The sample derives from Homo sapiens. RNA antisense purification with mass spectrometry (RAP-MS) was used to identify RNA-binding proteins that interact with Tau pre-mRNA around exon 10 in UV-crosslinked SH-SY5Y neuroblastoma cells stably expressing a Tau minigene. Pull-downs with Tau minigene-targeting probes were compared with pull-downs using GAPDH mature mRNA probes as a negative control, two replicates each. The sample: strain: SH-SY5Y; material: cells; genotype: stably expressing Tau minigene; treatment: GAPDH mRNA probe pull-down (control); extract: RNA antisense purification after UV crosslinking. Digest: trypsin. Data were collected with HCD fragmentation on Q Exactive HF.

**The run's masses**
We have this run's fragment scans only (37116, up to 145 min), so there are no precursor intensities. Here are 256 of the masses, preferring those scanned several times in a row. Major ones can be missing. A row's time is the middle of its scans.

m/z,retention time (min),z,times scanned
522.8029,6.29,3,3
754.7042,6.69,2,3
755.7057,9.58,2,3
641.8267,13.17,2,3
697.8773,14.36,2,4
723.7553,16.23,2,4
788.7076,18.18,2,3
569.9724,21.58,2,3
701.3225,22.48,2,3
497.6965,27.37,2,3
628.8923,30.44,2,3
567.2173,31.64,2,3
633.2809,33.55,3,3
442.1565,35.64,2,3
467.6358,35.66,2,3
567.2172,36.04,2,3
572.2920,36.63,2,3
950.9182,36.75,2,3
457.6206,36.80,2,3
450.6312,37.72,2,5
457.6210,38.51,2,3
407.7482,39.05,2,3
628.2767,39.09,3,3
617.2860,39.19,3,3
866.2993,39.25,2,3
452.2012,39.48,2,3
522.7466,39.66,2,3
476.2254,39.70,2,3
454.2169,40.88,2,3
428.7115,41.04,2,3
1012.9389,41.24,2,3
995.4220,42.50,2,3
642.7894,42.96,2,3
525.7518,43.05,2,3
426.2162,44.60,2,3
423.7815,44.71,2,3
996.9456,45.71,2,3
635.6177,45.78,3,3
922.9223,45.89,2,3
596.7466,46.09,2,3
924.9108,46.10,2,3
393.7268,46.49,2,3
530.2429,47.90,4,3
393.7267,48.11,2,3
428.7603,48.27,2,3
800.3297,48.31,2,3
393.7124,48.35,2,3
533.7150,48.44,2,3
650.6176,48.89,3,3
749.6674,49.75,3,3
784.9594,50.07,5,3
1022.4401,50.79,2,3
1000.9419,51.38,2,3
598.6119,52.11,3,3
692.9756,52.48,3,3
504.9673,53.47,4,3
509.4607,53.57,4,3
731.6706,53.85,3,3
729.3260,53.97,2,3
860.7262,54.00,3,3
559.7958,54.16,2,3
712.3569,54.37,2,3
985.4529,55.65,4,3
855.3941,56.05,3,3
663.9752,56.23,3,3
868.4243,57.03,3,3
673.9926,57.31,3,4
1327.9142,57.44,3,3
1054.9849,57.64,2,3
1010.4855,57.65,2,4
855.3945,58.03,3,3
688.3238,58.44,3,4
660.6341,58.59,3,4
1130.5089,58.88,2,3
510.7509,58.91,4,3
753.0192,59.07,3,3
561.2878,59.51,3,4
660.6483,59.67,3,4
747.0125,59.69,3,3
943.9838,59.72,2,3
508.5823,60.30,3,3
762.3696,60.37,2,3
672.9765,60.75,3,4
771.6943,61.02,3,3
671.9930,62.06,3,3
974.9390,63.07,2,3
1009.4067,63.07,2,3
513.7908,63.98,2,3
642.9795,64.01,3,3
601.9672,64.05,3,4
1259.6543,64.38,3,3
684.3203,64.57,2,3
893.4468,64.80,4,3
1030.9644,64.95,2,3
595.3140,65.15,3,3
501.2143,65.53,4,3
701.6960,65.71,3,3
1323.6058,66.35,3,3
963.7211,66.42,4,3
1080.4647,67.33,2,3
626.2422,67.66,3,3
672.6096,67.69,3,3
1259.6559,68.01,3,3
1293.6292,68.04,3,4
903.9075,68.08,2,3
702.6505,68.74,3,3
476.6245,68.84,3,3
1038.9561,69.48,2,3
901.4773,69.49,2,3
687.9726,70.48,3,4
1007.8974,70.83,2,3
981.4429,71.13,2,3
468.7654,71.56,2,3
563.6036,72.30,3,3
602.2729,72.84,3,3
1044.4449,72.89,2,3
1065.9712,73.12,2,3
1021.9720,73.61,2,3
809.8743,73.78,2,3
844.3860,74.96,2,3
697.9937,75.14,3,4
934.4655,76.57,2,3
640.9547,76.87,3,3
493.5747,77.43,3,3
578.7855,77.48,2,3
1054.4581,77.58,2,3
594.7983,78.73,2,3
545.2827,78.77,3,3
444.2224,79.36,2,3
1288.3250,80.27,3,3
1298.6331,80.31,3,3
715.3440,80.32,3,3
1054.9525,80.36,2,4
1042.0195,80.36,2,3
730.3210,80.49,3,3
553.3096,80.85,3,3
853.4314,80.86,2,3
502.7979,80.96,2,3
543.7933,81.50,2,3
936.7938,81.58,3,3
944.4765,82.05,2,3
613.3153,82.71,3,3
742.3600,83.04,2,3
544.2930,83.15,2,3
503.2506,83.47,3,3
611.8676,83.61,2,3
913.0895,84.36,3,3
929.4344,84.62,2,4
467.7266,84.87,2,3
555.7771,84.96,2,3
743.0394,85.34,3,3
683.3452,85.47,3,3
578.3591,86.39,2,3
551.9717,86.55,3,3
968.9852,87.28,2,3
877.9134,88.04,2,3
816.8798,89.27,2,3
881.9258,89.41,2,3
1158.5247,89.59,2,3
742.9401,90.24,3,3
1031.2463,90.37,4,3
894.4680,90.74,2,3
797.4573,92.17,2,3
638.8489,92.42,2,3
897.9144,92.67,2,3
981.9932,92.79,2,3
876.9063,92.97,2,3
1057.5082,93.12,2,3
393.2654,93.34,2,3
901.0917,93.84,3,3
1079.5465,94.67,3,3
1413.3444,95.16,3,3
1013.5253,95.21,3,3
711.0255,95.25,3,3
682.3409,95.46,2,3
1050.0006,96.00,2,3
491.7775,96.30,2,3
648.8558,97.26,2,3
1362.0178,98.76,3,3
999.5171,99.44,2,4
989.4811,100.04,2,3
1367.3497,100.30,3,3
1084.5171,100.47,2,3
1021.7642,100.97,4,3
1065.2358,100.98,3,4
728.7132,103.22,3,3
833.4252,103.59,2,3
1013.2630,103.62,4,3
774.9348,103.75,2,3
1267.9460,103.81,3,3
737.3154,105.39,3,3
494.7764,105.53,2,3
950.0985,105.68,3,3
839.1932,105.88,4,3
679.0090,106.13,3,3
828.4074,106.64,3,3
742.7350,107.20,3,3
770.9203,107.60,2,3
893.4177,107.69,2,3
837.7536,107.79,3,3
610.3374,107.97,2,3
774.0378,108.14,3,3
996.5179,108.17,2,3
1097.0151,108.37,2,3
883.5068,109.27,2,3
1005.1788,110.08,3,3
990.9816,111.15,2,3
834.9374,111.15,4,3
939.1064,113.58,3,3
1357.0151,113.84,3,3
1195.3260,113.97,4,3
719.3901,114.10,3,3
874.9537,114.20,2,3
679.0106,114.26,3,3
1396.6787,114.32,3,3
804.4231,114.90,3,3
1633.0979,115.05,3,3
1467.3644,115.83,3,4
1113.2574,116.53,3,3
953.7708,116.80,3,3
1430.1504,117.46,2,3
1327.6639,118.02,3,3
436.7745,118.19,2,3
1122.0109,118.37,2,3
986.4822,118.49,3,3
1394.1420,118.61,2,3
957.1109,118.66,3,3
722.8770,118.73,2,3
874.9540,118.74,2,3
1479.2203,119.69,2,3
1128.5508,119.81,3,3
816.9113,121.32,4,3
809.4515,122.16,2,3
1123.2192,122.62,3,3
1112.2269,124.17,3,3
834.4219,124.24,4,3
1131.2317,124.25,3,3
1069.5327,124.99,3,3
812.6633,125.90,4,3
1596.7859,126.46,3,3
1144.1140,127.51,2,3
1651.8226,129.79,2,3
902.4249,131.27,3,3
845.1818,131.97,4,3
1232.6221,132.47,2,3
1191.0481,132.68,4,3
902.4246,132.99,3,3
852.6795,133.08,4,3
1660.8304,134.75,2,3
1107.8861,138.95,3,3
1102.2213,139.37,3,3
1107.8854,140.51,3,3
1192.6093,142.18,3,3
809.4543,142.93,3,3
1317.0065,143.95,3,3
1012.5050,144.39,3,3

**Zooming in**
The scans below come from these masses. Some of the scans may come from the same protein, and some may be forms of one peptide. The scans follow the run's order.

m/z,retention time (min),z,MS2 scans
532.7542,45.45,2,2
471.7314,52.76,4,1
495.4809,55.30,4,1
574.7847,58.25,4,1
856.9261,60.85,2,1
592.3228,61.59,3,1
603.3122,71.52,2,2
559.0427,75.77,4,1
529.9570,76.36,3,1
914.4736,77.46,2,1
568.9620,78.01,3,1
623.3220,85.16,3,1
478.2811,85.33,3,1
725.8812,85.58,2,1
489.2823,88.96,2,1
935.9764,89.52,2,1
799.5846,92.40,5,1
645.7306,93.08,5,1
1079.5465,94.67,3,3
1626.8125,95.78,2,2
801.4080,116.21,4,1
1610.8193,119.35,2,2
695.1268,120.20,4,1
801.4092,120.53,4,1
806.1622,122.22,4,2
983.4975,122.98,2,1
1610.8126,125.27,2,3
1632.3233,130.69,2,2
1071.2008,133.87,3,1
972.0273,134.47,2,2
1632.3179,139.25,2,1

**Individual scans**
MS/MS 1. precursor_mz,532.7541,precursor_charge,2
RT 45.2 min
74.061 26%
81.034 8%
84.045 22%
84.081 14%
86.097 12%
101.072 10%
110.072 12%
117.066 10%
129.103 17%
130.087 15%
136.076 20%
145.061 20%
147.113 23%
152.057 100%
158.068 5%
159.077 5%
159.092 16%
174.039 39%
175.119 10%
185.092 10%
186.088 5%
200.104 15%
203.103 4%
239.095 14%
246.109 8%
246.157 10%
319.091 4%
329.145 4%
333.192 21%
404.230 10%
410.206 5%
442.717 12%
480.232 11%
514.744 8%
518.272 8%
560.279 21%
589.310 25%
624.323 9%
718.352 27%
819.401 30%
Peak annotations: 147.113: y1 +K, 333.192: y2 +W, 404.230: y3 +A, 518.272: y4 +N, 589.310: y5 +A, 718.352: y6 +E, 819.401: y7 +T, 410.206: y7++, 145.061: b2 +SG, 246.109: b3 +T, 129.103: y1-H2O, 130.087: y1-NH3, 480.232: y9-H2O++, 329.145: b4-H2O, 117.066: a2, 74.061: imm T, 84.045: imm E-H2O, 84.081: imm K-NH3, 159.092: imm W
Top hit: SGTTEANAWK
Conf.: 0.99
Close rivals: n/a

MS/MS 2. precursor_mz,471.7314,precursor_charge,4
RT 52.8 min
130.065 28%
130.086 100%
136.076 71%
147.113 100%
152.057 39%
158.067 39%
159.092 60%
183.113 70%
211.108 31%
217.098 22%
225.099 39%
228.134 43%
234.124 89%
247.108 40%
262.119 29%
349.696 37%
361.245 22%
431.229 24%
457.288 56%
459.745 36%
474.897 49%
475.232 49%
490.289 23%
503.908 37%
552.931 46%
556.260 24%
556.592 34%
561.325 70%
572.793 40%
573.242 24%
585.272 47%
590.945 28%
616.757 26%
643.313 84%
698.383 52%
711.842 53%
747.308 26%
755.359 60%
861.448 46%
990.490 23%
Peak annotations: 147.113: y1 +K, 361.245: y3 +TI, 490.289: y4 +E, 561.325: y5 +A, 698.383: y6 +H, 349.696: y6++, 861.448: y7 +Y, 431.229: y7++, 990.490: y8 +E, 643.313: y11++ +GTH, 711.842: y12++ +H, 474.897: y12+++, 755.359: y13++ +S, 503.908: y13+++, 552.931: y14+++ +F, 590.945: y15+++ +N, 228.134: b2 +LN, 130.086: y1-NH3, 211.108: b2-NH3, 225.099: int SH, 234.124: int NF-CO, 262.119: int NF, 136.076: imm Y, 475.232: y12+++ 13C
Top hit: LNFSHGTHEYHAETIK
Conf.: 0.99
Close rivals: n/a

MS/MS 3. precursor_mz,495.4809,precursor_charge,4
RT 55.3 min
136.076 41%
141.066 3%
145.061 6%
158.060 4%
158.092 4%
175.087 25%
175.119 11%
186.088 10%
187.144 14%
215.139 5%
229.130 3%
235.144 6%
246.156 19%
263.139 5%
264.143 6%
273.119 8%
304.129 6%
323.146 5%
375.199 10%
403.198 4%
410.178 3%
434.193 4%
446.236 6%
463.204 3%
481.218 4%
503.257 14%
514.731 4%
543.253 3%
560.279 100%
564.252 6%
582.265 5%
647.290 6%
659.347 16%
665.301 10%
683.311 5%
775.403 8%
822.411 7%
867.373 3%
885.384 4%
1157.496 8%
Peak annotations: 175.119: y1 +R, 246.156: y2 +A, 375.199: y3 +E, 446.236: y4 +A, 503.257: y5 +G, 560.279: y6 +G, 659.347: y7 +V, 822.411: y8 +Y, 186.088: b2 +NA, 323.146: b3 +H, 410.178: b4 +S, 481.218: b5 +A, 582.265: b6 +T, 683.311: b7 +T, 885.384: b8 +W[Oxidation], 1157.496: b11 +SGQ, 867.373: b17++, 229.130: y2-NH3, 543.253: y6-NH3, 403.198: y8-NH3++, 463.204: b5-H2O, 564.252: b6-H2O, 665.301: b7-H2O, 434.193: b8-H2O++, 158.092: a2, 145.061: int SG, 235.144: int YV-CO, 263.139: int YV, 273.119: int SGQ, 304.129: int TW[Oxidation], 136.076: imm Y
Top hit: NAHSATTW[Oxidation]SGQYVGGAEAR
Conf.: 0.90
Close rivals: n/a

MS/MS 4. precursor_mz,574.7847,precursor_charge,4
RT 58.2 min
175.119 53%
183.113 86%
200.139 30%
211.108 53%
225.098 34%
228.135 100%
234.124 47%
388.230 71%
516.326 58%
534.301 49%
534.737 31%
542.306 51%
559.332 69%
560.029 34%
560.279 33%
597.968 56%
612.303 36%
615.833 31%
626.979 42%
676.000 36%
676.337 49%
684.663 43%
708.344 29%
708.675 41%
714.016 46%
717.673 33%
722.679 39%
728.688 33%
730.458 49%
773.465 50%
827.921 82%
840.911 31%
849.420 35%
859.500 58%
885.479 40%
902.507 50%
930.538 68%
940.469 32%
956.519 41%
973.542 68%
Peak annotations: nothing assigned
Top hit: no peptide assigned

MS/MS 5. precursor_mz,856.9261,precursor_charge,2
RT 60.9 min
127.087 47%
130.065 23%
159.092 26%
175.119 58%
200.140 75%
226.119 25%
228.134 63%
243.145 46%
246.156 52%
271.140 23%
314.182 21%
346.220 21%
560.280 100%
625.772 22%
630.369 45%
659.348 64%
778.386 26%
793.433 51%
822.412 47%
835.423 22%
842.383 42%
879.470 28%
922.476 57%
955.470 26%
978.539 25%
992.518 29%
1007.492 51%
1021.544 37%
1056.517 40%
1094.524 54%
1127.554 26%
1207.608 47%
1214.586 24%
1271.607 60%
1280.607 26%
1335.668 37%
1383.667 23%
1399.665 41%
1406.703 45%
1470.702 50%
Peak annotations: 175.119: y1 +R, 246.156: y2 +A, 842.383: y8, 955.470: y9 +L, 1056.517: y10 +T, 1127.554: y11 +A, 1214.586: y12 +S, 1271.607: y13 +G, 1399.665: y15 +GA, 1470.702: y16 +A, 243.145: b2 +[Carbamyl]-AK, 314.182: b3 +A, 778.386: y8-CH4SO, 992.518: y10-CH4SO, 1207.608: y13-CH4SO, 1335.668: y15-CH4SO, 1406.703: y16-CH4SO, 226.119: b2-NH3
Top hit: [Carbamyl]-AKAGAGSATLSM[Oxidation]AYAGAR
Conf.: 0.50
Close rivals: AK[Carbamyl]AGAGSATLSM[Oxidation]AYAGAR - 0.35; something unlisted - 0.15
Too few site-determining ions to place the modification firmly.

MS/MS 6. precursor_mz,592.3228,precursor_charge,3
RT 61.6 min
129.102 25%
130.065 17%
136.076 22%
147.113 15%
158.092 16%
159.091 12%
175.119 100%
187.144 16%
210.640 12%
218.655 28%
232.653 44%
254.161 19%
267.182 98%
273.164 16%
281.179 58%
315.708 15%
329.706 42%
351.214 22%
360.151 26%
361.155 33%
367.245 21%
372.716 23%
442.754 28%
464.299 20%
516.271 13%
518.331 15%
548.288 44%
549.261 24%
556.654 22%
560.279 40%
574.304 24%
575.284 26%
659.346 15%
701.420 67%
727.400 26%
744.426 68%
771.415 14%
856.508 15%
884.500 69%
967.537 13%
Peak annotations: 147.113: y1 +K, 518.331: y4 +SLK[Carbamyl], 744.426: y6 +PE, 372.716: y6++, 367.245: b3 +LPR, 464.299: b4 +P, 232.653: b4++, 281.179: b5++ +P, 329.706: b6++ +P, 884.500: b8 +PE, 442.754: b8++, 516.271: b9++ +M[Oxidation], 129.102: y1-H2O, 727.400: y6-NH3, 175.119: b3-H2O++, 967.537: b9-CH4SO, 856.508: a8, 254.161: int PR, 351.214: int PRP
Top hit: LPRPPPPEM[Oxidation]PESLK[Carbamyl]K
Conf.: 0.85
Close rivals: something unlisted - 0.15

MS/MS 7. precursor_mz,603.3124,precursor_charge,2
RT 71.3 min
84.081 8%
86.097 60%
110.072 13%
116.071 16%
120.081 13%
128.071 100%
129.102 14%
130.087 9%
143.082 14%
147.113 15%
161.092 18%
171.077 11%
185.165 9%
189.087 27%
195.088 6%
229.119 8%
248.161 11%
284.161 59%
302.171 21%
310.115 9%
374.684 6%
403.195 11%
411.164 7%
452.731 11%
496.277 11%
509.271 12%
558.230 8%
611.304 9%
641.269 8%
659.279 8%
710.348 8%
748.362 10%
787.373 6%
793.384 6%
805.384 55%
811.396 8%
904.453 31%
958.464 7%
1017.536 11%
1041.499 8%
Peak annotations: 147.113: y1 +K, 248.161: y2 +T, 496.277: y4 +TF, 611.304: y5 +D, 748.362: y6 +H, 374.684: y6++, 805.384: y7 +G, 403.195: y7++, 904.453: y8 +V, 452.731: y8++, 1017.536: y9 +L, 509.271: y9++, 189.087: b2 +ST, 302.171: b3 +L, 710.348: b7, 811.396: b8 +T, 958.464: b9 +F, 129.102: y1-H2O, 130.087: y1-NH3, 787.373: y7-H2O, 171.077: b2-H2O, 284.161: b3-H2O, 793.384: b8-H2O, 1041.499: b10-H2O, 161.092: a2, 195.088: int GH, 310.115: int GHD, 411.164: int GHDT, 84.081: imm K-NH3, 86.097: imm L/I, 110.072: imm H, 120.081: imm F
Top hit: STLVGHDTFTK
Conf.: 0.99
Close rivals: n/a

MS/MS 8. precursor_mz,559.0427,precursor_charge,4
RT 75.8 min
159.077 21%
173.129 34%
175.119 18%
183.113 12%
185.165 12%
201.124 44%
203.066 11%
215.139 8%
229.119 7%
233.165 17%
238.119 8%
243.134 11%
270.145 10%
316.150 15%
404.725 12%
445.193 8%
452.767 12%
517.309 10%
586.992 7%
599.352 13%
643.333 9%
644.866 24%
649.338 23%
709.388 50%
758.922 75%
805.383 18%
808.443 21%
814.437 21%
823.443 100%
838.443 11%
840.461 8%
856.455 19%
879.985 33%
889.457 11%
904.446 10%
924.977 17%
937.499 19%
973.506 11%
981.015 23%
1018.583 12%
Peak annotations: 175.119: y1 +R, 517.309: y4 +TQL, 808.443: y7 +PGH, 404.725: y7++, 1018.583: y9 +PL, 644.866: y11++ +NR, 709.388: y12++ +E, 758.922: y13++ +V, 823.443: y14++ +E, 879.985: y15++ +I, 586.992: y15+++, 937.499: y16++ +D, 981.015: y17++ +S, 159.077: b2 +SA, 814.437: y14-H2O++, 173.129: int IS-CO, 183.113: int IS-H2O, 201.124: int IS, 203.066: int SD, 215.139: int IE-CO, 229.119: int DI, 243.134: int IE, 316.150: int ISD, 445.193: int SDIE
Top hit: SAISDIEVENRPLPGHTQLR selected as M+1
Conf.: 0.50
Close rivals: something unlisted - 0.50

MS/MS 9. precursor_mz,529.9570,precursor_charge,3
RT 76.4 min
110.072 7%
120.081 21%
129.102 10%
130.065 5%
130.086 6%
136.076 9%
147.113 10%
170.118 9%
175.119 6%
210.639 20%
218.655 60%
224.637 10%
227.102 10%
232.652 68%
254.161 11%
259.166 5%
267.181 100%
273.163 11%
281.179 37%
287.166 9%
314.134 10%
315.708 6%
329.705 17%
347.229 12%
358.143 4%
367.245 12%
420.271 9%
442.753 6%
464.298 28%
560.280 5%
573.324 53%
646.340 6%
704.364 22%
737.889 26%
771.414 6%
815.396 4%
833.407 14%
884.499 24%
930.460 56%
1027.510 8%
Relative to scan 6, the neutral mass is about 187.10 Da lighter. Recurring here: scan 6's b3, b4, b4++, b5++, b6++, b8, b8++ and y1.
Peak annotations: 147.113: y1 +K, 347.229: y3 +SL, 573.324: y5 +PE, 287.166: y5++, 704.364: y6 +M, 833.407: y7 +E, 930.460: y8 +P, 1027.510: y9 +P, 737.889: y13++, 367.245: b3 +LPR, 464.298: b4 +P, 232.652: b4++, 281.179: b5++ +P, 329.705: b6++ +P, 884.499: b8 +PE, 442.753: b8++, 129.102: y1-H2O, 130.086: y1-NH3, 815.396: y7-H2O, 175.119: b3-H2O++, 227.102: int PE, 254.161: int PR, 314.134: int PES, 358.143: int PEM
Top hit: LPRPPPPEMPESLK
Conf.: 0.99
Close rivals: n/a

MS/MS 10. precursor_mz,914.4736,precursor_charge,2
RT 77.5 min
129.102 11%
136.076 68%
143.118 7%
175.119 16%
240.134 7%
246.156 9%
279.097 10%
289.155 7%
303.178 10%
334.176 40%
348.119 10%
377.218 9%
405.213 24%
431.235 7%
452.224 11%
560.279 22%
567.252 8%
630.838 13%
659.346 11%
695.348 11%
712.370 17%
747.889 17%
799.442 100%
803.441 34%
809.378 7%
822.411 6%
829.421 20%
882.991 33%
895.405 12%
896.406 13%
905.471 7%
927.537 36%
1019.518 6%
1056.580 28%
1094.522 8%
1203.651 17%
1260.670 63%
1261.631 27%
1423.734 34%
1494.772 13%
Peak annotations: 175.119: y1 +R, 303.178: y2 +Q, 431.235: y3 +Q, 799.442: y7, 927.537: y8 +K, 1056.580: y9 +E, 1203.651: y10 +F, 1260.670: y11 +G, 630.838: y11++, 1423.734: y12 +Y, 712.370: y12++, 1494.772: y13 +A, 747.889: y13++, 829.421: y14++ +Y, 334.176: b3 +GIY, 405.213: b4 +A, 143.118: a2, 377.218: a4, 905.471: p-H2O++, 136.076: imm Y
Top hit: GIYAYGFEKPSAIQQR
Conf.: 0.99
Close rivals: n/a

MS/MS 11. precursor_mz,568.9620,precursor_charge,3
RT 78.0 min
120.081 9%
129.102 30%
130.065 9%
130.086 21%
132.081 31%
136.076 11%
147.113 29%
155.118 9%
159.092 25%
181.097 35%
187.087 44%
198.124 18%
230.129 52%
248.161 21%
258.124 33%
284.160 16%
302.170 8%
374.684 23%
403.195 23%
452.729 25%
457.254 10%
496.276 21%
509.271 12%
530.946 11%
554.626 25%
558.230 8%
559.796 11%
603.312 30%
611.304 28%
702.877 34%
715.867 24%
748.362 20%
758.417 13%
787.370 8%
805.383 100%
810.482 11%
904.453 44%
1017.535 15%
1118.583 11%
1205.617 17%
Against scan 7, this peptide measures about 499.25 Da heavier. Recurring here: that scan's y6, y6++, y7, y7++, y8, y8++, y9 and y9++.
Peak annotations: 147.113: y1 +K, 248.161: y2 +T, 496.276: y4 +TF, 611.304: y5 +D, 748.362: y6 +H, 374.684: y6++, 805.383: y7 +G, 403.195: y7++, 904.453: y8 +V, 452.729: y8++, 1017.535: y9 +L, 509.271: y9++, 1118.583: y10 +T, 559.796: y10++, 1205.617: y11 +S, 603.312: y11++, 530.946: y14+++ +AWK, 129.102: y1-H2O, 130.086: y1-NH3, 787.370: y7-H2O, 230.129: int AW-CO, 258.124: int AW, 284.160: int STL-H2O, 302.170: int STL, 120.081: imm F, 159.092: imm W
Top hit: NAWKSTLVGHDTFTK
Conf.: 0.99
Close rivals: n/a

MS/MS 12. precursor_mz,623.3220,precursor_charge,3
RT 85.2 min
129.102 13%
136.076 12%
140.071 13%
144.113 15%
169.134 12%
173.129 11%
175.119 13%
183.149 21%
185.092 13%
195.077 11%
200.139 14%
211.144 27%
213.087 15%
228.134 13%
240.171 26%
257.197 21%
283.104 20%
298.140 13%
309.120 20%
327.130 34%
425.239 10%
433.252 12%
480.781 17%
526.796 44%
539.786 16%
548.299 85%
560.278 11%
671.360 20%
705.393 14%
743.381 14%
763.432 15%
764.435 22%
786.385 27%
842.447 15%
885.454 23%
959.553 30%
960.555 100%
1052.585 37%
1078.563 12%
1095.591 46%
Peak annotations: 175.119: y1 +R, 433.252: y3 +SK[Carbamyl], 671.360: y5 +TH, 786.385: y6 +D, 885.454: y7 +V, 1095.591: y9 +PL, 548.299: y9++, 1078.563: y9-NH3, 539.786: y9-NH3++, 213.087: b2-H2O, 327.130: b3-H2O, 425.239: int PLVD
Top hit: ETNLDSLPLVDTHSK[Carbamyl]R
Conf.: 0.40
Close rivals: something unlisted - 0.60

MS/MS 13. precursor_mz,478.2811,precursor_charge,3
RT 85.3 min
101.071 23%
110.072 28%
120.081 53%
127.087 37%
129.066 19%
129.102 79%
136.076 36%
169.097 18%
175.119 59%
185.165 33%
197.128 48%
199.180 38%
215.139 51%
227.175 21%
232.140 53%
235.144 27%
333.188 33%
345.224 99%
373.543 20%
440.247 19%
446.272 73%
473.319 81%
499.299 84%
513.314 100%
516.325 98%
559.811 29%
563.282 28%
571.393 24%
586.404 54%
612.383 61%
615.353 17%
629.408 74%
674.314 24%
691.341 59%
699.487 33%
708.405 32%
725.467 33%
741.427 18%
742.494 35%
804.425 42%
Peak annotations: 175.119: y1 +R, 232.140: y2 +G, 345.224: y3 +I, 516.325: y4 +K[Carbamyl], 629.408: y5 +I, 742.494: y6 +I, 563.282: b5, 691.341: b6 +Q, 804.425: b7 +I, 499.299: y4-NH3, 612.383: y5-NH3, 725.467: y6-NH3, 674.314: b6-NH3, 199.180: int II-CO, 227.175: int II, 101.071: imm Q, 120.081: imm F
Top hit: SKEFAQIIK[Carbamyl]IGR
Conf.: 0.90
Close rivals: n/a

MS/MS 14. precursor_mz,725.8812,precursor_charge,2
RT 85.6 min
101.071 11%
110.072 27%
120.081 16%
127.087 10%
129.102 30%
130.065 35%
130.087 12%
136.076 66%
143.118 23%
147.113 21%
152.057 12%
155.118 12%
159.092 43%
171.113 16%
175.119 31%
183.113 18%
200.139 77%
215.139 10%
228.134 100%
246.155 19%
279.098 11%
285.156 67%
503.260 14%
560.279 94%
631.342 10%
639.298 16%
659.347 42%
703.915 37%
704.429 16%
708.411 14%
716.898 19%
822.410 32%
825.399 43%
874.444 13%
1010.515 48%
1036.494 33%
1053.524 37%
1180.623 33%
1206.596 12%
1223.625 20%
Peak annotations: 147.113: y1 +K, 639.298: y5, 825.399: y7 +VS, 1053.524: y9 +GK[Carbamyl], 1223.625: y11 +GI, 228.134: b2 +NL, 285.156: b3 +G, 129.102: y1-H2O, 130.087: y1-NH3, 1036.494: y9-NH3, 1206.596: y11-NH3, 708.411: b7-NH3, 200.139: a2, 120.081: imm F
Top hit: NLGIGK[Carbamyl]VSSFEEK
Conf.: 0.90
Close rivals: n/a

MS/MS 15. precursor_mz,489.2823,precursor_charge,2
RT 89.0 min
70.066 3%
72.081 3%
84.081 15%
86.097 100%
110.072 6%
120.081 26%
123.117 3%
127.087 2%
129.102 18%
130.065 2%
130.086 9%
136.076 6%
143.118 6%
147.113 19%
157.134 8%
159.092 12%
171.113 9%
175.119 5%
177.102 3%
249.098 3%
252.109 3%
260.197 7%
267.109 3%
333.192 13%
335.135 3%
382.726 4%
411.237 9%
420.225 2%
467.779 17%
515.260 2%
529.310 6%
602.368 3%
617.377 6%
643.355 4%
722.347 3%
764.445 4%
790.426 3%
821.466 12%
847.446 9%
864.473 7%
Peak annotations: nothing assigned
Top hit: not identified

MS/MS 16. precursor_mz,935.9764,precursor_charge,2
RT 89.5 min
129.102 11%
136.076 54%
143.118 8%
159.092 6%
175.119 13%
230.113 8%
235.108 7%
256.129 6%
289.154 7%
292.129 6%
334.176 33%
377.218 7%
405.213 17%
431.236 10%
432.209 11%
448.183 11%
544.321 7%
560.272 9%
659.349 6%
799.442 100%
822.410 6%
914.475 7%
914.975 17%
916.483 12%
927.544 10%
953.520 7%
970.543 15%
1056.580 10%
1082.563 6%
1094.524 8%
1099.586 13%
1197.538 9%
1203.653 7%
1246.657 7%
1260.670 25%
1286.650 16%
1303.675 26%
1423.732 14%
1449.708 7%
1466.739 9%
Compared with scan 10, the neutral mass is about 43.01 Da heavier. Recurring here: that scan's b3, b4, y1, y3 and y7. Moved by the same mass: scan 10's y8 to 970.543, y9 to 1099.586, y10 to 1246.657, y11 to 1303.675, y12 to 1466.739.
Peak annotations: 175.119: y1 +R, 431.236: y3 +QQ, 544.321: y4 +I, 799.442: y7 +PSA, 970.543: y8 +K[Carbamyl], 1099.586: y9 +E, 1246.657: y10 +F, 1303.675: y11 +G, 1466.739: y12 +Y, 334.176: b3 +GIY, 405.213: b4 +A, 953.520: y8-NH3, 1082.563: y9-NH3, 1286.650: y11-NH3, 1449.708: y12-NH3, 143.118: a2, 377.218: a4, 235.108: int YA, 256.129: int PSA, 292.129: int AYG, 136.076: imm Y
Top hit: GIYAYGFEK[Carbamyl]PSAIQQR
Conf.: 0.90
Close rivals: n/a

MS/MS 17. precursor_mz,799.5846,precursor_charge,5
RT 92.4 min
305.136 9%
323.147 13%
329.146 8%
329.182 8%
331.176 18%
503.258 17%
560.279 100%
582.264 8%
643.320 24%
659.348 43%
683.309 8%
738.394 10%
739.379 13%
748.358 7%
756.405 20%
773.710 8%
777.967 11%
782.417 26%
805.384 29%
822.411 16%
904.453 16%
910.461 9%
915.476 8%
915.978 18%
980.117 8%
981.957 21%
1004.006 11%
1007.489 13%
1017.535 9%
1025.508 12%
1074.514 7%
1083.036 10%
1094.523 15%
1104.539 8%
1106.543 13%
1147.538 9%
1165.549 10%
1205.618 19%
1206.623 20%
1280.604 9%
Peak annotations: nothing assigned
Top hit: no confident match

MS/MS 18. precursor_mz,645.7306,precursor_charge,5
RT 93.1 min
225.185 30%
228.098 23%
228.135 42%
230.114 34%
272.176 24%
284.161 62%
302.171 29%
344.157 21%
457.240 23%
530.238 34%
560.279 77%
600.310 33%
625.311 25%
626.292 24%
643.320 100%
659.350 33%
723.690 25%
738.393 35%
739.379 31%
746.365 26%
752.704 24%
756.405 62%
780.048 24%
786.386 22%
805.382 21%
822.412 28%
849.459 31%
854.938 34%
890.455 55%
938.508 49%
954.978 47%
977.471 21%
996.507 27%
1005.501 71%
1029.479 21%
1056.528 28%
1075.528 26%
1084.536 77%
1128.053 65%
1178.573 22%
Peak annotations: 805.382: y7, 854.938: y15++, 890.455: y16++ +A, 954.978: y17++ +E, 1005.501: y18++ +T, 1084.536: y20++ +GT, 1128.053: y21++ +S, 1178.573: y22++ +T, 600.310: y27^5, 228.135: b2 +IN, 457.240: b4 +TQ, 643.320: b5 +W, 756.405: b6 +L, 1075.528: y20-H2O++, 625.311: b5-H2O, 626.292: b5-NH3, 738.393: b6-H2O, 739.379: b6-NH3, 230.114: int TQ, 284.161: int LTS-H2O, 302.171: int LTS, 344.157: int NTQ, 530.238: int NTQW
Top hit: INTQWLLTSGTTEANAW[Trp->Kynurenin]KSTLVGHDTFTK
Conf.: 0.35
Close rivals: something unlisted - 0.65

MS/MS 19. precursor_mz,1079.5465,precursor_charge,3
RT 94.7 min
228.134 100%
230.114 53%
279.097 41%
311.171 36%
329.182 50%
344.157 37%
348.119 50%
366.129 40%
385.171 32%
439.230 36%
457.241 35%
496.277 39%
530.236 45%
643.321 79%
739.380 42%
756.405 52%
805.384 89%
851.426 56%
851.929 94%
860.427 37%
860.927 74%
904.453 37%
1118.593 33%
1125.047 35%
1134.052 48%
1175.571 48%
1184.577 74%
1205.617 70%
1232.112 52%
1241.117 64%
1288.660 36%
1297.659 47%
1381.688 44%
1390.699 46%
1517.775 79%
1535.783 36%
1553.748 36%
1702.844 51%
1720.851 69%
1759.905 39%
Compared with scan 11, the neutral mass is about 1531.75 Da heavier. The peaks in common include scan 11's y4, y7, y8, y10 and y11.
Peak annotations: 496.277: y4, 805.384: y7 +GHD, 904.453: y8 +V, 1118.593: y10 +TL, 1205.617: y11 +S, 1535.783: y13 +W[Oxidation]K, 1134.052: y21++, 1184.577: y22++ +T, 1241.117: y23++ +L, 1297.659: y24++ +L, 1390.699: y25++ +W, 228.134: b2 +IN, 329.182: b3 +T, 457.241: b4 +Q, 643.321: b5 +W, 756.405: b6 +L, 1517.775: y13-H2O, 1702.844: y15-H2O, 851.929: y15-H2O++, 1125.047: y21-H2O++, 1175.571: y22-H2O++, 1232.112: y23-H2O++, 1288.660: y24-H2O++, 1381.688: y25-H2O++, 1553.748: y28-NH3++, 311.171: b3-H2O, 439.230: b4-H2O, 739.380: b6-NH3, 230.114: int TQ, 344.157: int NTQ, 530.236: int NTQW
Top hit: INTQWLLTSGTTEANAW[Oxidation]KSTLVGHDTFTK
Conf.: 0.75
Close rivals: something unlisted - 0.25

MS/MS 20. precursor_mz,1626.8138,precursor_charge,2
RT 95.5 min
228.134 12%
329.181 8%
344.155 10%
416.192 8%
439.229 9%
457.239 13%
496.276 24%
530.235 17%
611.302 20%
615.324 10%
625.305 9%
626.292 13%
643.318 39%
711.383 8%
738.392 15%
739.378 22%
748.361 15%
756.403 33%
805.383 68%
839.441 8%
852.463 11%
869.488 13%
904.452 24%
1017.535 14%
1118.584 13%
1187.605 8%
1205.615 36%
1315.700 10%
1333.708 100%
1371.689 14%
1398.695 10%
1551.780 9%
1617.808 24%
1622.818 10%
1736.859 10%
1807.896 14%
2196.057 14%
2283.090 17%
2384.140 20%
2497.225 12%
Against scan 11, the neutral mass is about 1547.75 Da heavier. The peaks in common include that scan's y4, y5, y6, y7, y8, y9, y10 and y11.
Peak annotations: 496.276: y4, 611.302: y5 +D, 748.361: y6 +H, 805.383: y7 +G, 904.452: y8 +V, 1017.535: y9 +L, 1118.584: y10 +T, 1205.615: y11 +S, 1333.708: y12 +K, 1551.780: y13 +W[Dioxidation], 1622.818: y14 +A, 1736.859: y15 +N, 1807.896: y16 +A, 2196.057: y20, 2283.090: y21 +S, 2384.140: y22 +T, 2497.225: y23 +L, 1398.695: y25++ +WL, 228.134: b2 +IN, 329.181: b3 +T, 457.239: b4 +Q, 643.318: b5 +W, 756.403: b6 +L, 869.488: b7 +L, 1187.605: y11-H2O, 1315.700: y12-H2O, 439.229: b4-H2O, 625.305: b5-H2O, 626.292: b5-NH3, 738.392: b6-H2O, 739.378: b6-NH3, 852.463: b7-NH3, 615.324: a5, 1617.808: p-H2O++, 344.155: int NTQ, 416.192: int TQW, 530.235: int NTQW
Top hit: INTQWLLTSGTTEANAW[Dioxidation]KSTLVGHDTFTK
Conf.: 0.90
Close rivals: n/a

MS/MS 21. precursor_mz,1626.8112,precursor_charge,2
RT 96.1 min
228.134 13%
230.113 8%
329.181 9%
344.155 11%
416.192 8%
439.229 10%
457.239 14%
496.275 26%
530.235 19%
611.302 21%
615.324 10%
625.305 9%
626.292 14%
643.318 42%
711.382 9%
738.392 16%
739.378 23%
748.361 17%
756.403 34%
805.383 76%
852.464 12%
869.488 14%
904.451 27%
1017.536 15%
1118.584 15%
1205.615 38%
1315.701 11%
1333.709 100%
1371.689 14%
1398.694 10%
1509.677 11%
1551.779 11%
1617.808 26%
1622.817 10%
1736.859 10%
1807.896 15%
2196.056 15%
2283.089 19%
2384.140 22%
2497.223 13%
The same precursor as scan 20. Shared peaks include scan 20's y14, y15, y16, y20, y21, y22, y23 and y25++.
Peak annotations: 496.275: y4, 611.302: y5 +D, 748.361: y6 +H, 805.383: y7 +G, 904.451: y8 +V, 1017.536: y9 +L, 1118.584: y10 +T, 1205.615: y11 +S, 1333.709: y12 +K, 1551.779: y13 +W[Dioxidation], 1622.817: y14 +A, 1736.859: y15 +N, 1807.896: y16 +A, 2196.056: y20, 2283.089: y21 +S, 2384.140: y22 +T, 2497.223: y23 +L, 1398.694: y25++ +WL, 228.134: b2 +IN, 329.181: b3 +T, 457.239: b4 +Q, 643.318: b5 +W, 756.403: b6 +L, 869.488: b7 +L, 1315.701: y12-H2O, 439.229: b4-H2O, 625.305: b5-H2O, 626.292: b5-NH3, 738.392: b6-H2O, 739.378: b6-NH3, 852.464: b7-NH3, 615.324: a5, 1617.808: p-H2O++, 230.113: int TQ, 344.155: int NTQ, 416.192: int TQW, 530.235: int NTQW
Top hit: INTQWLLTSGTTEANAW[Dioxidation]KSTLVGHDTFTK
Conf.: 0.90
Close rivals: n/a

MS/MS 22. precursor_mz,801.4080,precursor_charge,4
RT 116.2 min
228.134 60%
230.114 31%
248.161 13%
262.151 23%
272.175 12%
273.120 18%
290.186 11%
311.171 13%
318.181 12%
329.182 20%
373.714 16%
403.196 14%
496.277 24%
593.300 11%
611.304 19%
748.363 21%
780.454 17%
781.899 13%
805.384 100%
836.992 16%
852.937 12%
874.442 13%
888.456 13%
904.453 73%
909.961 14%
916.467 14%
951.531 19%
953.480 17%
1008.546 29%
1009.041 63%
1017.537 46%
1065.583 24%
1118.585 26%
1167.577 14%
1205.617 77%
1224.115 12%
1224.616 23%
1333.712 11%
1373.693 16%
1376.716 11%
Peak annotations: 248.161: y2 +TK, 496.277: y4 +TF, 611.304: y5 +D, 748.363: y6 +H, 805.384: y7 +G, 403.196: y7++, 904.453: y8 +V, 1017.537: y9 +L, 1118.585: y10 +T, 1205.617: y11 +S, 1333.712: y12 +K, 852.937: y15++ +NAW, 888.456: y16++ +A, 1167.577: y22++, 1224.115: y23++ +L, 1373.693: y25++ +WL, 228.134: b2 +IN, 329.182: b3 +T, 311.171: b3-H2O, 230.114: int TQ, 1224.616: y23++ 13C
Top hit: INTQWLLTS[Dehydrated]GTTEANAWKSTLVGHDTFTK
Conf.: 0.25
Close rivals: INTQWLLT[Dehydrated]SGTTEANAWKSTLVGHDTFTK - 0.15; INTQWLLTSGT[Dehydrated]TEANAWKSTLVGHDTFTK - 0.15; INTQWLLTSGTT[Dehydrated]EANAWKSTLVGHDTFTK - 0.15; something unlisted - 0.30
Too few site-determining ions to place the modification firmly.

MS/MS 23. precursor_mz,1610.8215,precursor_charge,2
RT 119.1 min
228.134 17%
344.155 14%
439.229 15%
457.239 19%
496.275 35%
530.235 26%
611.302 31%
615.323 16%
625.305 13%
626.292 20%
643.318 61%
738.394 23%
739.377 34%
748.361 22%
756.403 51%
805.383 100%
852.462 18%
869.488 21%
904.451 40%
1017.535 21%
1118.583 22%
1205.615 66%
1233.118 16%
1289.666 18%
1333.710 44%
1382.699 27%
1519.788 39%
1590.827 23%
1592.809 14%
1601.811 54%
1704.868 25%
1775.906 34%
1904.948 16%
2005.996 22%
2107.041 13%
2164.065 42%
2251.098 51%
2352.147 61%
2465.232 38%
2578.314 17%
Against scan 21, this peptide measures about 31.98 Da lighter. Shared peaks include scan 21's y5, y6, y7, y8, y9, y10, y11 and y12. Shifted by that mass: that scan's y13 to 1519.788, y14 to 1590.827, y15 to 1704.868, y16 to 1775.906, y20 to 2164.065.
Peak annotations: 496.275: y4, 611.302: y5 +D, 748.361: y6 +H, 805.383: y7 +G, 904.451: y8 +V, 1017.535: y9 +L, 1118.583: y10 +T, 1205.615: y11 +S, 1333.710: y12 +K, 1519.788: y13 +W, 1590.827: y14 +A, 1704.868: y15 +N, 1775.906: y16 +A, 1904.948: y17 +E, 2005.996: y18 +T, 2107.041: y19 +T, 2164.065: y20 +G, 2251.098: y21 +S, 2352.147: y22 +T, 2465.232: y23 +L, 1233.118: y23++, 2578.314: y24 +L, 1289.666: y24++, 1382.699: y25++ +W, 228.134: b2 +IN, 457.239: b4 +TQ, 643.318: b5 +W, 756.403: b6 +L, 869.488: b7 +L, 439.229: b4-H2O, 625.305: b5-H2O, 626.292: b5-NH3, 738.394: b6-H2O, 739.377: b6-NH3, 852.462: b7-NH3, 615.323: a5, 1601.811: p-H2O++, 344.155: int NTQ, 530.235: int NTQW
Top hit: INTQWLLTSGTTEANAWKSTLVGHDTFTK
Conf.: 0.99
Close rivals: n/a

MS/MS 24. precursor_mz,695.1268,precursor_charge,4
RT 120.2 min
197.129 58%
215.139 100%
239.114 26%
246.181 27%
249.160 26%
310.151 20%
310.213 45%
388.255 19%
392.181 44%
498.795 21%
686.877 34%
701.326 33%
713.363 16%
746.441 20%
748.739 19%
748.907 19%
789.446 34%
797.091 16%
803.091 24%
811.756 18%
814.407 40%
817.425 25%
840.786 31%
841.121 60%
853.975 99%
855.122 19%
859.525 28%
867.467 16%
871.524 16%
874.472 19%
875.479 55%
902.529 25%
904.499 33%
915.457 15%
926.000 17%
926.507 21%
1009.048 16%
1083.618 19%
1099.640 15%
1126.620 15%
Peak annotations: nothing assigned
Top hit: no reliable match

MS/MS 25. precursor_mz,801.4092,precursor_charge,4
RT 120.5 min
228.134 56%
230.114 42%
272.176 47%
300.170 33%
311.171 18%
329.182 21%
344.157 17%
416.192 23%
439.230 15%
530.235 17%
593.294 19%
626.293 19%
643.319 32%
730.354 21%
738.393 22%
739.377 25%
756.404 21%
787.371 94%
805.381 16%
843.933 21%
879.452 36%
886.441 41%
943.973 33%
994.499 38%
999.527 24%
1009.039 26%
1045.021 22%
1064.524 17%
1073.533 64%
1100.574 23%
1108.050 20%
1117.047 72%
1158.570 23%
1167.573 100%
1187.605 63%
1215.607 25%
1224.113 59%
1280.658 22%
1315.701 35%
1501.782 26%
Relative to scan 23, this peptide measures about 18.02 Da lighter. The peaks in common include that scan's b2, b5 and b6. Moved by the same mass: that scan's y5 to 593.294, y6 to 730.354, y7 to 787.371, y8 to 886.441, y9 to 999.527.
Peak annotations: 593.294: y5, 730.354: y6 +H, 787.371: y7 +G, 886.441: y8 +V, 999.527: y9 +L, 1100.574: y10 +T, 1187.605: y11 +S, 1315.701: y12 +K, 1501.782: y13 +W, 843.933: y15++ +NA, 879.452: y16++ +A, 943.973: y17++ +E, 994.499: y18++ +T, 1045.021: y19++ +T, 1073.533: y20++ +G, 1117.047: y21++ +S, 1167.573: y22++ +T, 1224.113: y23++ +L, 1280.658: y24++ +L, 228.134: b2 +IN, 329.182: b3 +T, 643.319: b5 +QW, 756.404: b6 +L, 1064.524: y20-H2O++, 1108.050: y21-H2O++, 1158.570: y22-H2O++, 1215.607: y23-NH3++, 311.171: b3-H2O, 626.293: b5-NH3, 738.393: b6-H2O, 739.377: b6-NH3, 230.114: int TQ, 272.176: int WL-CO, 300.170: int WL, 344.157: int NTQ, 416.192: int TQW, 530.235: int NTQW
Top hit: INTQWLLTSGTTEANAWKSTLVGHD[Dehydrated]TFTK
Conf.: 0.50
Close rivals: INTQWLLTSGTTEANAWKSTLVGHDT[Dehydrated]FTK - 0.20; INTQWLLTSGTTEANAWKSTLVGHDTFT[Dehydrated]K - 0.20
Too few site-determining ions to place the modification firmly.

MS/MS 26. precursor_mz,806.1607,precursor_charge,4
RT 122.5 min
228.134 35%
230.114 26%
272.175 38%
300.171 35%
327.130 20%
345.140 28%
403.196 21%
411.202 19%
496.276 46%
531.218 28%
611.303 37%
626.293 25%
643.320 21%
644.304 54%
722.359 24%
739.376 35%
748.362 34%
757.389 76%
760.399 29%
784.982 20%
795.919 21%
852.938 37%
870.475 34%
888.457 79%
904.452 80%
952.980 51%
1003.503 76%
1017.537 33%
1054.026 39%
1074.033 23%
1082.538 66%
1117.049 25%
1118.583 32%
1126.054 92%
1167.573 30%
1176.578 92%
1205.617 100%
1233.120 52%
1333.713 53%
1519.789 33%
Compared with scan 23, this peptide measures about 0.99 Da heavier. Shared peaks include scan 23's y6, y8, y9, y10, y11, y12, y13 and y23++. Shifted by that mass: scan 23's b5 to 644.304, b6 to 757.389, b7 to 870.475.
Peak annotations: 496.276: y4, 611.303: y5 +D, 748.362: y6 +H, 403.196: y7++ +G, 904.452: y8 +V, 1017.537: y9 +L, 1118.583: y10 +T, 1205.617: y11 +S, 1333.713: y12 +K, 1519.789: y13 +W, 760.399: y13++, 795.919: y14++ +A, 852.938: y15++ +N, 888.457: y16++ +A, 952.980: y17++ +E, 1003.503: y18++ +T, 1054.026: y19++ +T, 1082.538: y20++ +G, 1126.054: y21++ +S, 1176.578: y22++ +T, 1233.120: y23++ +L, 228.134: b2 +IN, 644.304: b5 +TQ[Deamidated]W, 757.389: b6 +L, 870.475: b7 +L, 1074.033: y20-NH3++, 1117.049: y21-H2O++, 1167.573: y22-H2O++, 626.293: b5-H2O, 739.376: b6-H2O, 272.175: int WL-CO, 300.171: int WL, 327.130: int NTQ[Deamidated]-H2O, 345.140: int NTQ[Deamidated], 531.218: int NTQ[Deamidated]W
Top hit: INTQ[Deamidated]WLLTSGTTEANAWKSTLVGHDTFTK
Conf.: 0.75
Close rivals: IN[Deamidated]TQWLLTSGTTEANAWKSTLVGHDTFTK - 0.20
Too few site-determining ions to place the modification firmly.

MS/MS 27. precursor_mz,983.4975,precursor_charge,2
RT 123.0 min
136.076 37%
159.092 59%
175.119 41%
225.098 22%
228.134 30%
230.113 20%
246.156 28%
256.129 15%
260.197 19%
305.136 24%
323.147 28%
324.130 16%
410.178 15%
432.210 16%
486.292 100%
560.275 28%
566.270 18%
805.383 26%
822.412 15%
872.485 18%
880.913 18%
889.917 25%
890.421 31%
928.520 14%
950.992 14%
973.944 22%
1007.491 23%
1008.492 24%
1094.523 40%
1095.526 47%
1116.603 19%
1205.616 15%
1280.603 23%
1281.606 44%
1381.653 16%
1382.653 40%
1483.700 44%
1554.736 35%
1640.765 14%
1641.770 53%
Peak annotations: 260.197: y2 +LK, 486.292: y4 +PE, 872.485: y8, 1116.603: y10 +MI, 1094.523: b9, 256.129: b3-H2O, 1095.526: b9 13C
Top hit: VSSFEEK[Carbamyl]MISDAIPELK
Conf.: 0.35
Close rivals: something unlisted - 0.65

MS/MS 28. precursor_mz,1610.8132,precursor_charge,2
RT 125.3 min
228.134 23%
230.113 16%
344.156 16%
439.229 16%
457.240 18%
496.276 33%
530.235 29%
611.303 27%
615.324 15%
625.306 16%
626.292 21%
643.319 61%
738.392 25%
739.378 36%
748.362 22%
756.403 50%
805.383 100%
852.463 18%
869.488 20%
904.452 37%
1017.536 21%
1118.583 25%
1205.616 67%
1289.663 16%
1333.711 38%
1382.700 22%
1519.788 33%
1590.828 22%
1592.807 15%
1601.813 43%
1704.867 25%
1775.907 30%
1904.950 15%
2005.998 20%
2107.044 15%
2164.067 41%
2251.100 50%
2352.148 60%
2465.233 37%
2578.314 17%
Same precursor as scan 23, but 6 min later. The peaks in common include scan 23's y19, y20, y21, y22, y23, y24, y24++ and y25++.
Peak annotations: 496.276: y4, 611.303: y5 +D, 748.362: y6 +H, 805.383: y7 +G, 904.452: y8 +V, 1017.536: y9 +L, 1118.583: y10 +T, 1205.616: y11 +S, 1333.711: y12 +K, 1519.788: y13 +W, 1590.828: y14 +A, 1704.867: y15 +N, 1775.907: y16 +A, 1904.950: y17 +E, 2005.998: y18 +T, 2107.044: y19 +T, 2164.067: y20 +G, 2251.100: y21 +S, 2352.148: y22 +T, 2465.233: y23 +L, 2578.314: y24 +L, 1289.663: y24++, 1382.700: y25++ +W, 228.134: b2 +IN, 457.240: b4 +TQ, 643.319: b5 +W, 756.403: b6 +L, 869.488: b7 +L, 439.229: b4-H2O, 625.306: b5-H2O, 626.292: b5-NH3, 738.392: b6-H2O, 739.378: b6-NH3, 852.463: b7-NH3, 615.324: a5, 1601.813: p-H2O++, 230.113: int TQ, 344.156: int NTQ, 530.235: int NTQW
Top hit: INTQWLLTSGTTEANAWKSTLVGHDTFTK
Conf.: 0.99
Close rivals: n/a

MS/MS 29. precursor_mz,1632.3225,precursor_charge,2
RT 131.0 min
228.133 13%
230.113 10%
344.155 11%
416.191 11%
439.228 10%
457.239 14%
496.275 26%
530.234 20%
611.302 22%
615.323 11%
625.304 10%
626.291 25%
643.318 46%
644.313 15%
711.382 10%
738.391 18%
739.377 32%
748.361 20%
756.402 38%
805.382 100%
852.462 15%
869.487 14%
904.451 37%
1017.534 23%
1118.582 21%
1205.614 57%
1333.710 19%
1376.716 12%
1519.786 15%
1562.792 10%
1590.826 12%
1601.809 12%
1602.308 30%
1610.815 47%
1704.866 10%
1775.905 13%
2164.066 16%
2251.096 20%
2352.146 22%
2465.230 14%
Peak annotations: nothing assigned
Top hit: not identified

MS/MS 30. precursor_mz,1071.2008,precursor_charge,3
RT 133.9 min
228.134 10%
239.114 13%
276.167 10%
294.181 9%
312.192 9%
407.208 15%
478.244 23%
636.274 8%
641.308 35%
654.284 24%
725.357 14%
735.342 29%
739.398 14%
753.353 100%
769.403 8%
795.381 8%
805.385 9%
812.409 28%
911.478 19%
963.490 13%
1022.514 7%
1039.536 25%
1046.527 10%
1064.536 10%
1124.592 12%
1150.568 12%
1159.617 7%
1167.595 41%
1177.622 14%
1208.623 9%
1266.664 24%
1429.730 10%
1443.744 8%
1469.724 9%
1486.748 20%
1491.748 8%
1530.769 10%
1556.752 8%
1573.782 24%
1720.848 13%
Peak annotations: 276.167: y2 +TR, 407.208: y3 +M, 478.244: y4 +A, 641.308: y5 +Y, 812.409: y6 +K[Carbamyl], 911.478: y7 +V, 1039.536: y8 +Q, 1167.595: y9 +Q, 1266.664: y10 +V, 1429.730: y11 +Y, 1486.748: y12 +G, 1573.782: y13 +S, 1720.848: y14 +F, 239.114: b2 +TH, 654.284: b6, 753.353: b7 +V, 963.490: b9 +PL, 1064.536: b10 +T, 1177.622: b11 +L, 1491.748: b14 +GQE, 795.381: y6-NH3, 1022.514: y8-NH3, 1150.568: y9-NH3, 1469.724: y12-NH3, 1556.752: y13-NH3, 636.274: b6-H2O, 735.342: b7-H2O, 1046.527: b10-H2O, 1159.617: b11-H2O, 725.357: a7, 228.134: int VQ, 294.181: int PLT-H2O, 312.192: int PLT
Top hit: THTQDAVPLTLGQEFSGYVQQVK[Carbamyl]YAMTR
Conf.: 0.90
Close rivals: n/a

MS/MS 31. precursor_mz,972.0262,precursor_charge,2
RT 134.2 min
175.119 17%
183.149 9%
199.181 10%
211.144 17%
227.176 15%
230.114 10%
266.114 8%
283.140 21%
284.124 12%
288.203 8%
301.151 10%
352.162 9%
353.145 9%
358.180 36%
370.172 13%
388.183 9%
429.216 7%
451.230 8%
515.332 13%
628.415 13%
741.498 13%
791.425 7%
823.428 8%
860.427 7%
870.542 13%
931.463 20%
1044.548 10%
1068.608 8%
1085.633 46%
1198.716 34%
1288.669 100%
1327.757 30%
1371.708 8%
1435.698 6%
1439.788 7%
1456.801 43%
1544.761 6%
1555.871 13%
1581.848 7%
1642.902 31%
Peak annotations: 175.119: y1 +R, 860.427: y6, 931.463: y7 +A, 1044.548: y8 +L, 1288.669: y10 +PF, 1435.698: y11 +M[Oxidation], 823.428: y13++ +PL, 227.176: b2 +LL, 1371.708: y11-CH4SO, 1581.848: y13-CH4SO, 791.425: y13-CH4SO++, 199.181: a2, 358.180: int PLM[Oxidation], 429.216: int ELW
Top hit: LLAPLM[Oxidation]PFLAEELWQR
Conf.: 0.99
Close rivals: n/a

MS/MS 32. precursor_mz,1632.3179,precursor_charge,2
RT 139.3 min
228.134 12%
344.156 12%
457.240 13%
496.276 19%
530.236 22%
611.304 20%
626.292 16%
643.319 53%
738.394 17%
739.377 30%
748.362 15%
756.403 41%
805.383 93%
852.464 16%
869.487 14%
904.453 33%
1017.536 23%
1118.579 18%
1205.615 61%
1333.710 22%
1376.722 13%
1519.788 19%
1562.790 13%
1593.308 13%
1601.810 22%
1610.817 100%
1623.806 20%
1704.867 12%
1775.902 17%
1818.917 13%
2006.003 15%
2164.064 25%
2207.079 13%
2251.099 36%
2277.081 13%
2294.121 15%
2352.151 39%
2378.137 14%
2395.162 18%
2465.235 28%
Peak annotations: nothing assigned
Top hit: unknown

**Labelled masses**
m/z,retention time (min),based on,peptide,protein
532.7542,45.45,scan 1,SGTTEANAWK,"Streptavidin (P22629) of Streptomyces avidinii, a contaminant"
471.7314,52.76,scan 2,LNFSHGTHEYHAETIK,PKM
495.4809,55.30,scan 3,NAHSATTW[Oxidation]SGQYVGGAEAR,"Streptavidin (P22629) of Streptomyces avidinii, a contaminant"
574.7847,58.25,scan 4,unknown,-
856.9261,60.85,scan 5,[Carbamyl]-AKAGAGSATLSM[Oxidation]AYAGAR (site uncertain),MDH2
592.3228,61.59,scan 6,LPRPPPPEM[Oxidation]PESLK[Carbamyl]K,SLC25A3
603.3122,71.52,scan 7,STLVGHDTFTK,"Streptavidin (P22629) of Streptomyces avidinii, a contaminant"
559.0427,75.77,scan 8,SAISDIEVENRPLPGHTQLR selected as M+1 (only a guess),"VARS2, if the peptide is right"
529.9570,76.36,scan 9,LPRPPPPEMPESLK,SLC25A3
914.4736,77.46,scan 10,GIYAYGFEKPSAIQQR,EIF4A1 (or a close relative)
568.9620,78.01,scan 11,NAWKSTLVGHDTFTK,"Streptavidin (P22629) of Streptomyces avidinii, a contaminant"
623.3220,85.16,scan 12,ETNLDSLPLVDTHSK[Carbamyl]R (only a guess),"VIM, if the peptide is right"
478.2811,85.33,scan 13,SKEFAQIIK[Carbamyl]IGR,FH
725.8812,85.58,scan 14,NLGIGK[Carbamyl]VSSFEEK,MDH2
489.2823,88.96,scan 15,unknown,-
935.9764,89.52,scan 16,GIYAYGFEK[Carbamyl]PSAIQQR,EIF4A1 (or a close relative)
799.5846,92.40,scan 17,unknown,-
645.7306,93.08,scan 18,INTQWLLTSGTTEANAW[Trp->Kynurenin]KSTLVGHDTFTK (only a guess),"Streptavidin (P22629) of Streptomyces avidinii, a contaminant, if the peptide is right"
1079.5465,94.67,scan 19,INTQWLLTSGTTEANAW[Oxidation]KSTLVGHDTFTK (uncertain),"Streptavidin (P22629) of Streptomyces avidinii, a contaminant, if the peptide is right"
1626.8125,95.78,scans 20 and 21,INTQWLLTSGTTEANAW[Dioxidation]KSTLVGHDTFTK,"Streptavidin (P22629) of Streptomyces avidinii, a contaminant"
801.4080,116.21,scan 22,INTQWLLTS[Dehydrated]GTTEANAWKSTLVGHDTFTK (only a guess),"Streptavidin (P22629) of Streptomyces avidinii, a contaminant, if the peptide is right"
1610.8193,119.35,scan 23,INTQWLLTSGTTEANAWKSTLVGHDTFTK,"Streptavidin (P22629) of Streptomyces avidinii, a contaminant"
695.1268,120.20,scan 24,unknown,-
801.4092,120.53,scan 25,INTQWLLTSGTTEANAWKSTLVGHD[Dehydrated]TFTK (site uncertain),"Streptavidin (P22629) of Streptomyces avidinii, a contaminant"
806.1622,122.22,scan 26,INTQ[Deamidated]WLLTSGTTEANAWKSTLVGHDTFTK (site uncertain),"Streptavidin (P22629) of Streptomyces avidinii, a contaminant"
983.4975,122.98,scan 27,VSSFEEK[Carbamyl]MISDAIPELK (only a guess),"MDH2, if the peptide is right"
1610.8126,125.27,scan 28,INTQWLLTSGTTEANAWKSTLVGHDTFTK,"Streptavidin (P22629) of Streptomyces avidinii, a contaminant"
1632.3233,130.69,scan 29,unknown,-
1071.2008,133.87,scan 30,THTQDAVPLTLGQEFSGYVQQVK[Carbamyl]YAMTR,FH
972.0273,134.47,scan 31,LLAPLM[Oxidation]PFLAEELWQR,VARS2
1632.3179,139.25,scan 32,unknown,-

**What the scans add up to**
- Scans 1, 3, 7, 11, 20, 21, 23, 25, 26 and 28: 5 peptides of Streptavidin (P22629, Streptomyces avidinii), a common contaminant. These scans cover residues 109-156 of its 183 residues. Scans 18, 19 and 22 may belong here too.
- Scans 5 and 14: 2 peptides of Malate dehydrogenase, mitochondrial (MDH2, P40926). These scans cover residues 240-257 and 302-314 of its 338 residues. Scan 27 may belong here too.
- Scans 6 and 9: 2 peptides of Solute carrier family 25 member 3 (SLC25A3, Q00325). These scans cover residues 342-356 of its 362 residues.
- Scans 13 and 30: 2 peptides of Fumarate hydratase, mitochondrial (FH, P07954). These scans cover residues 222-261 of its 510 residues.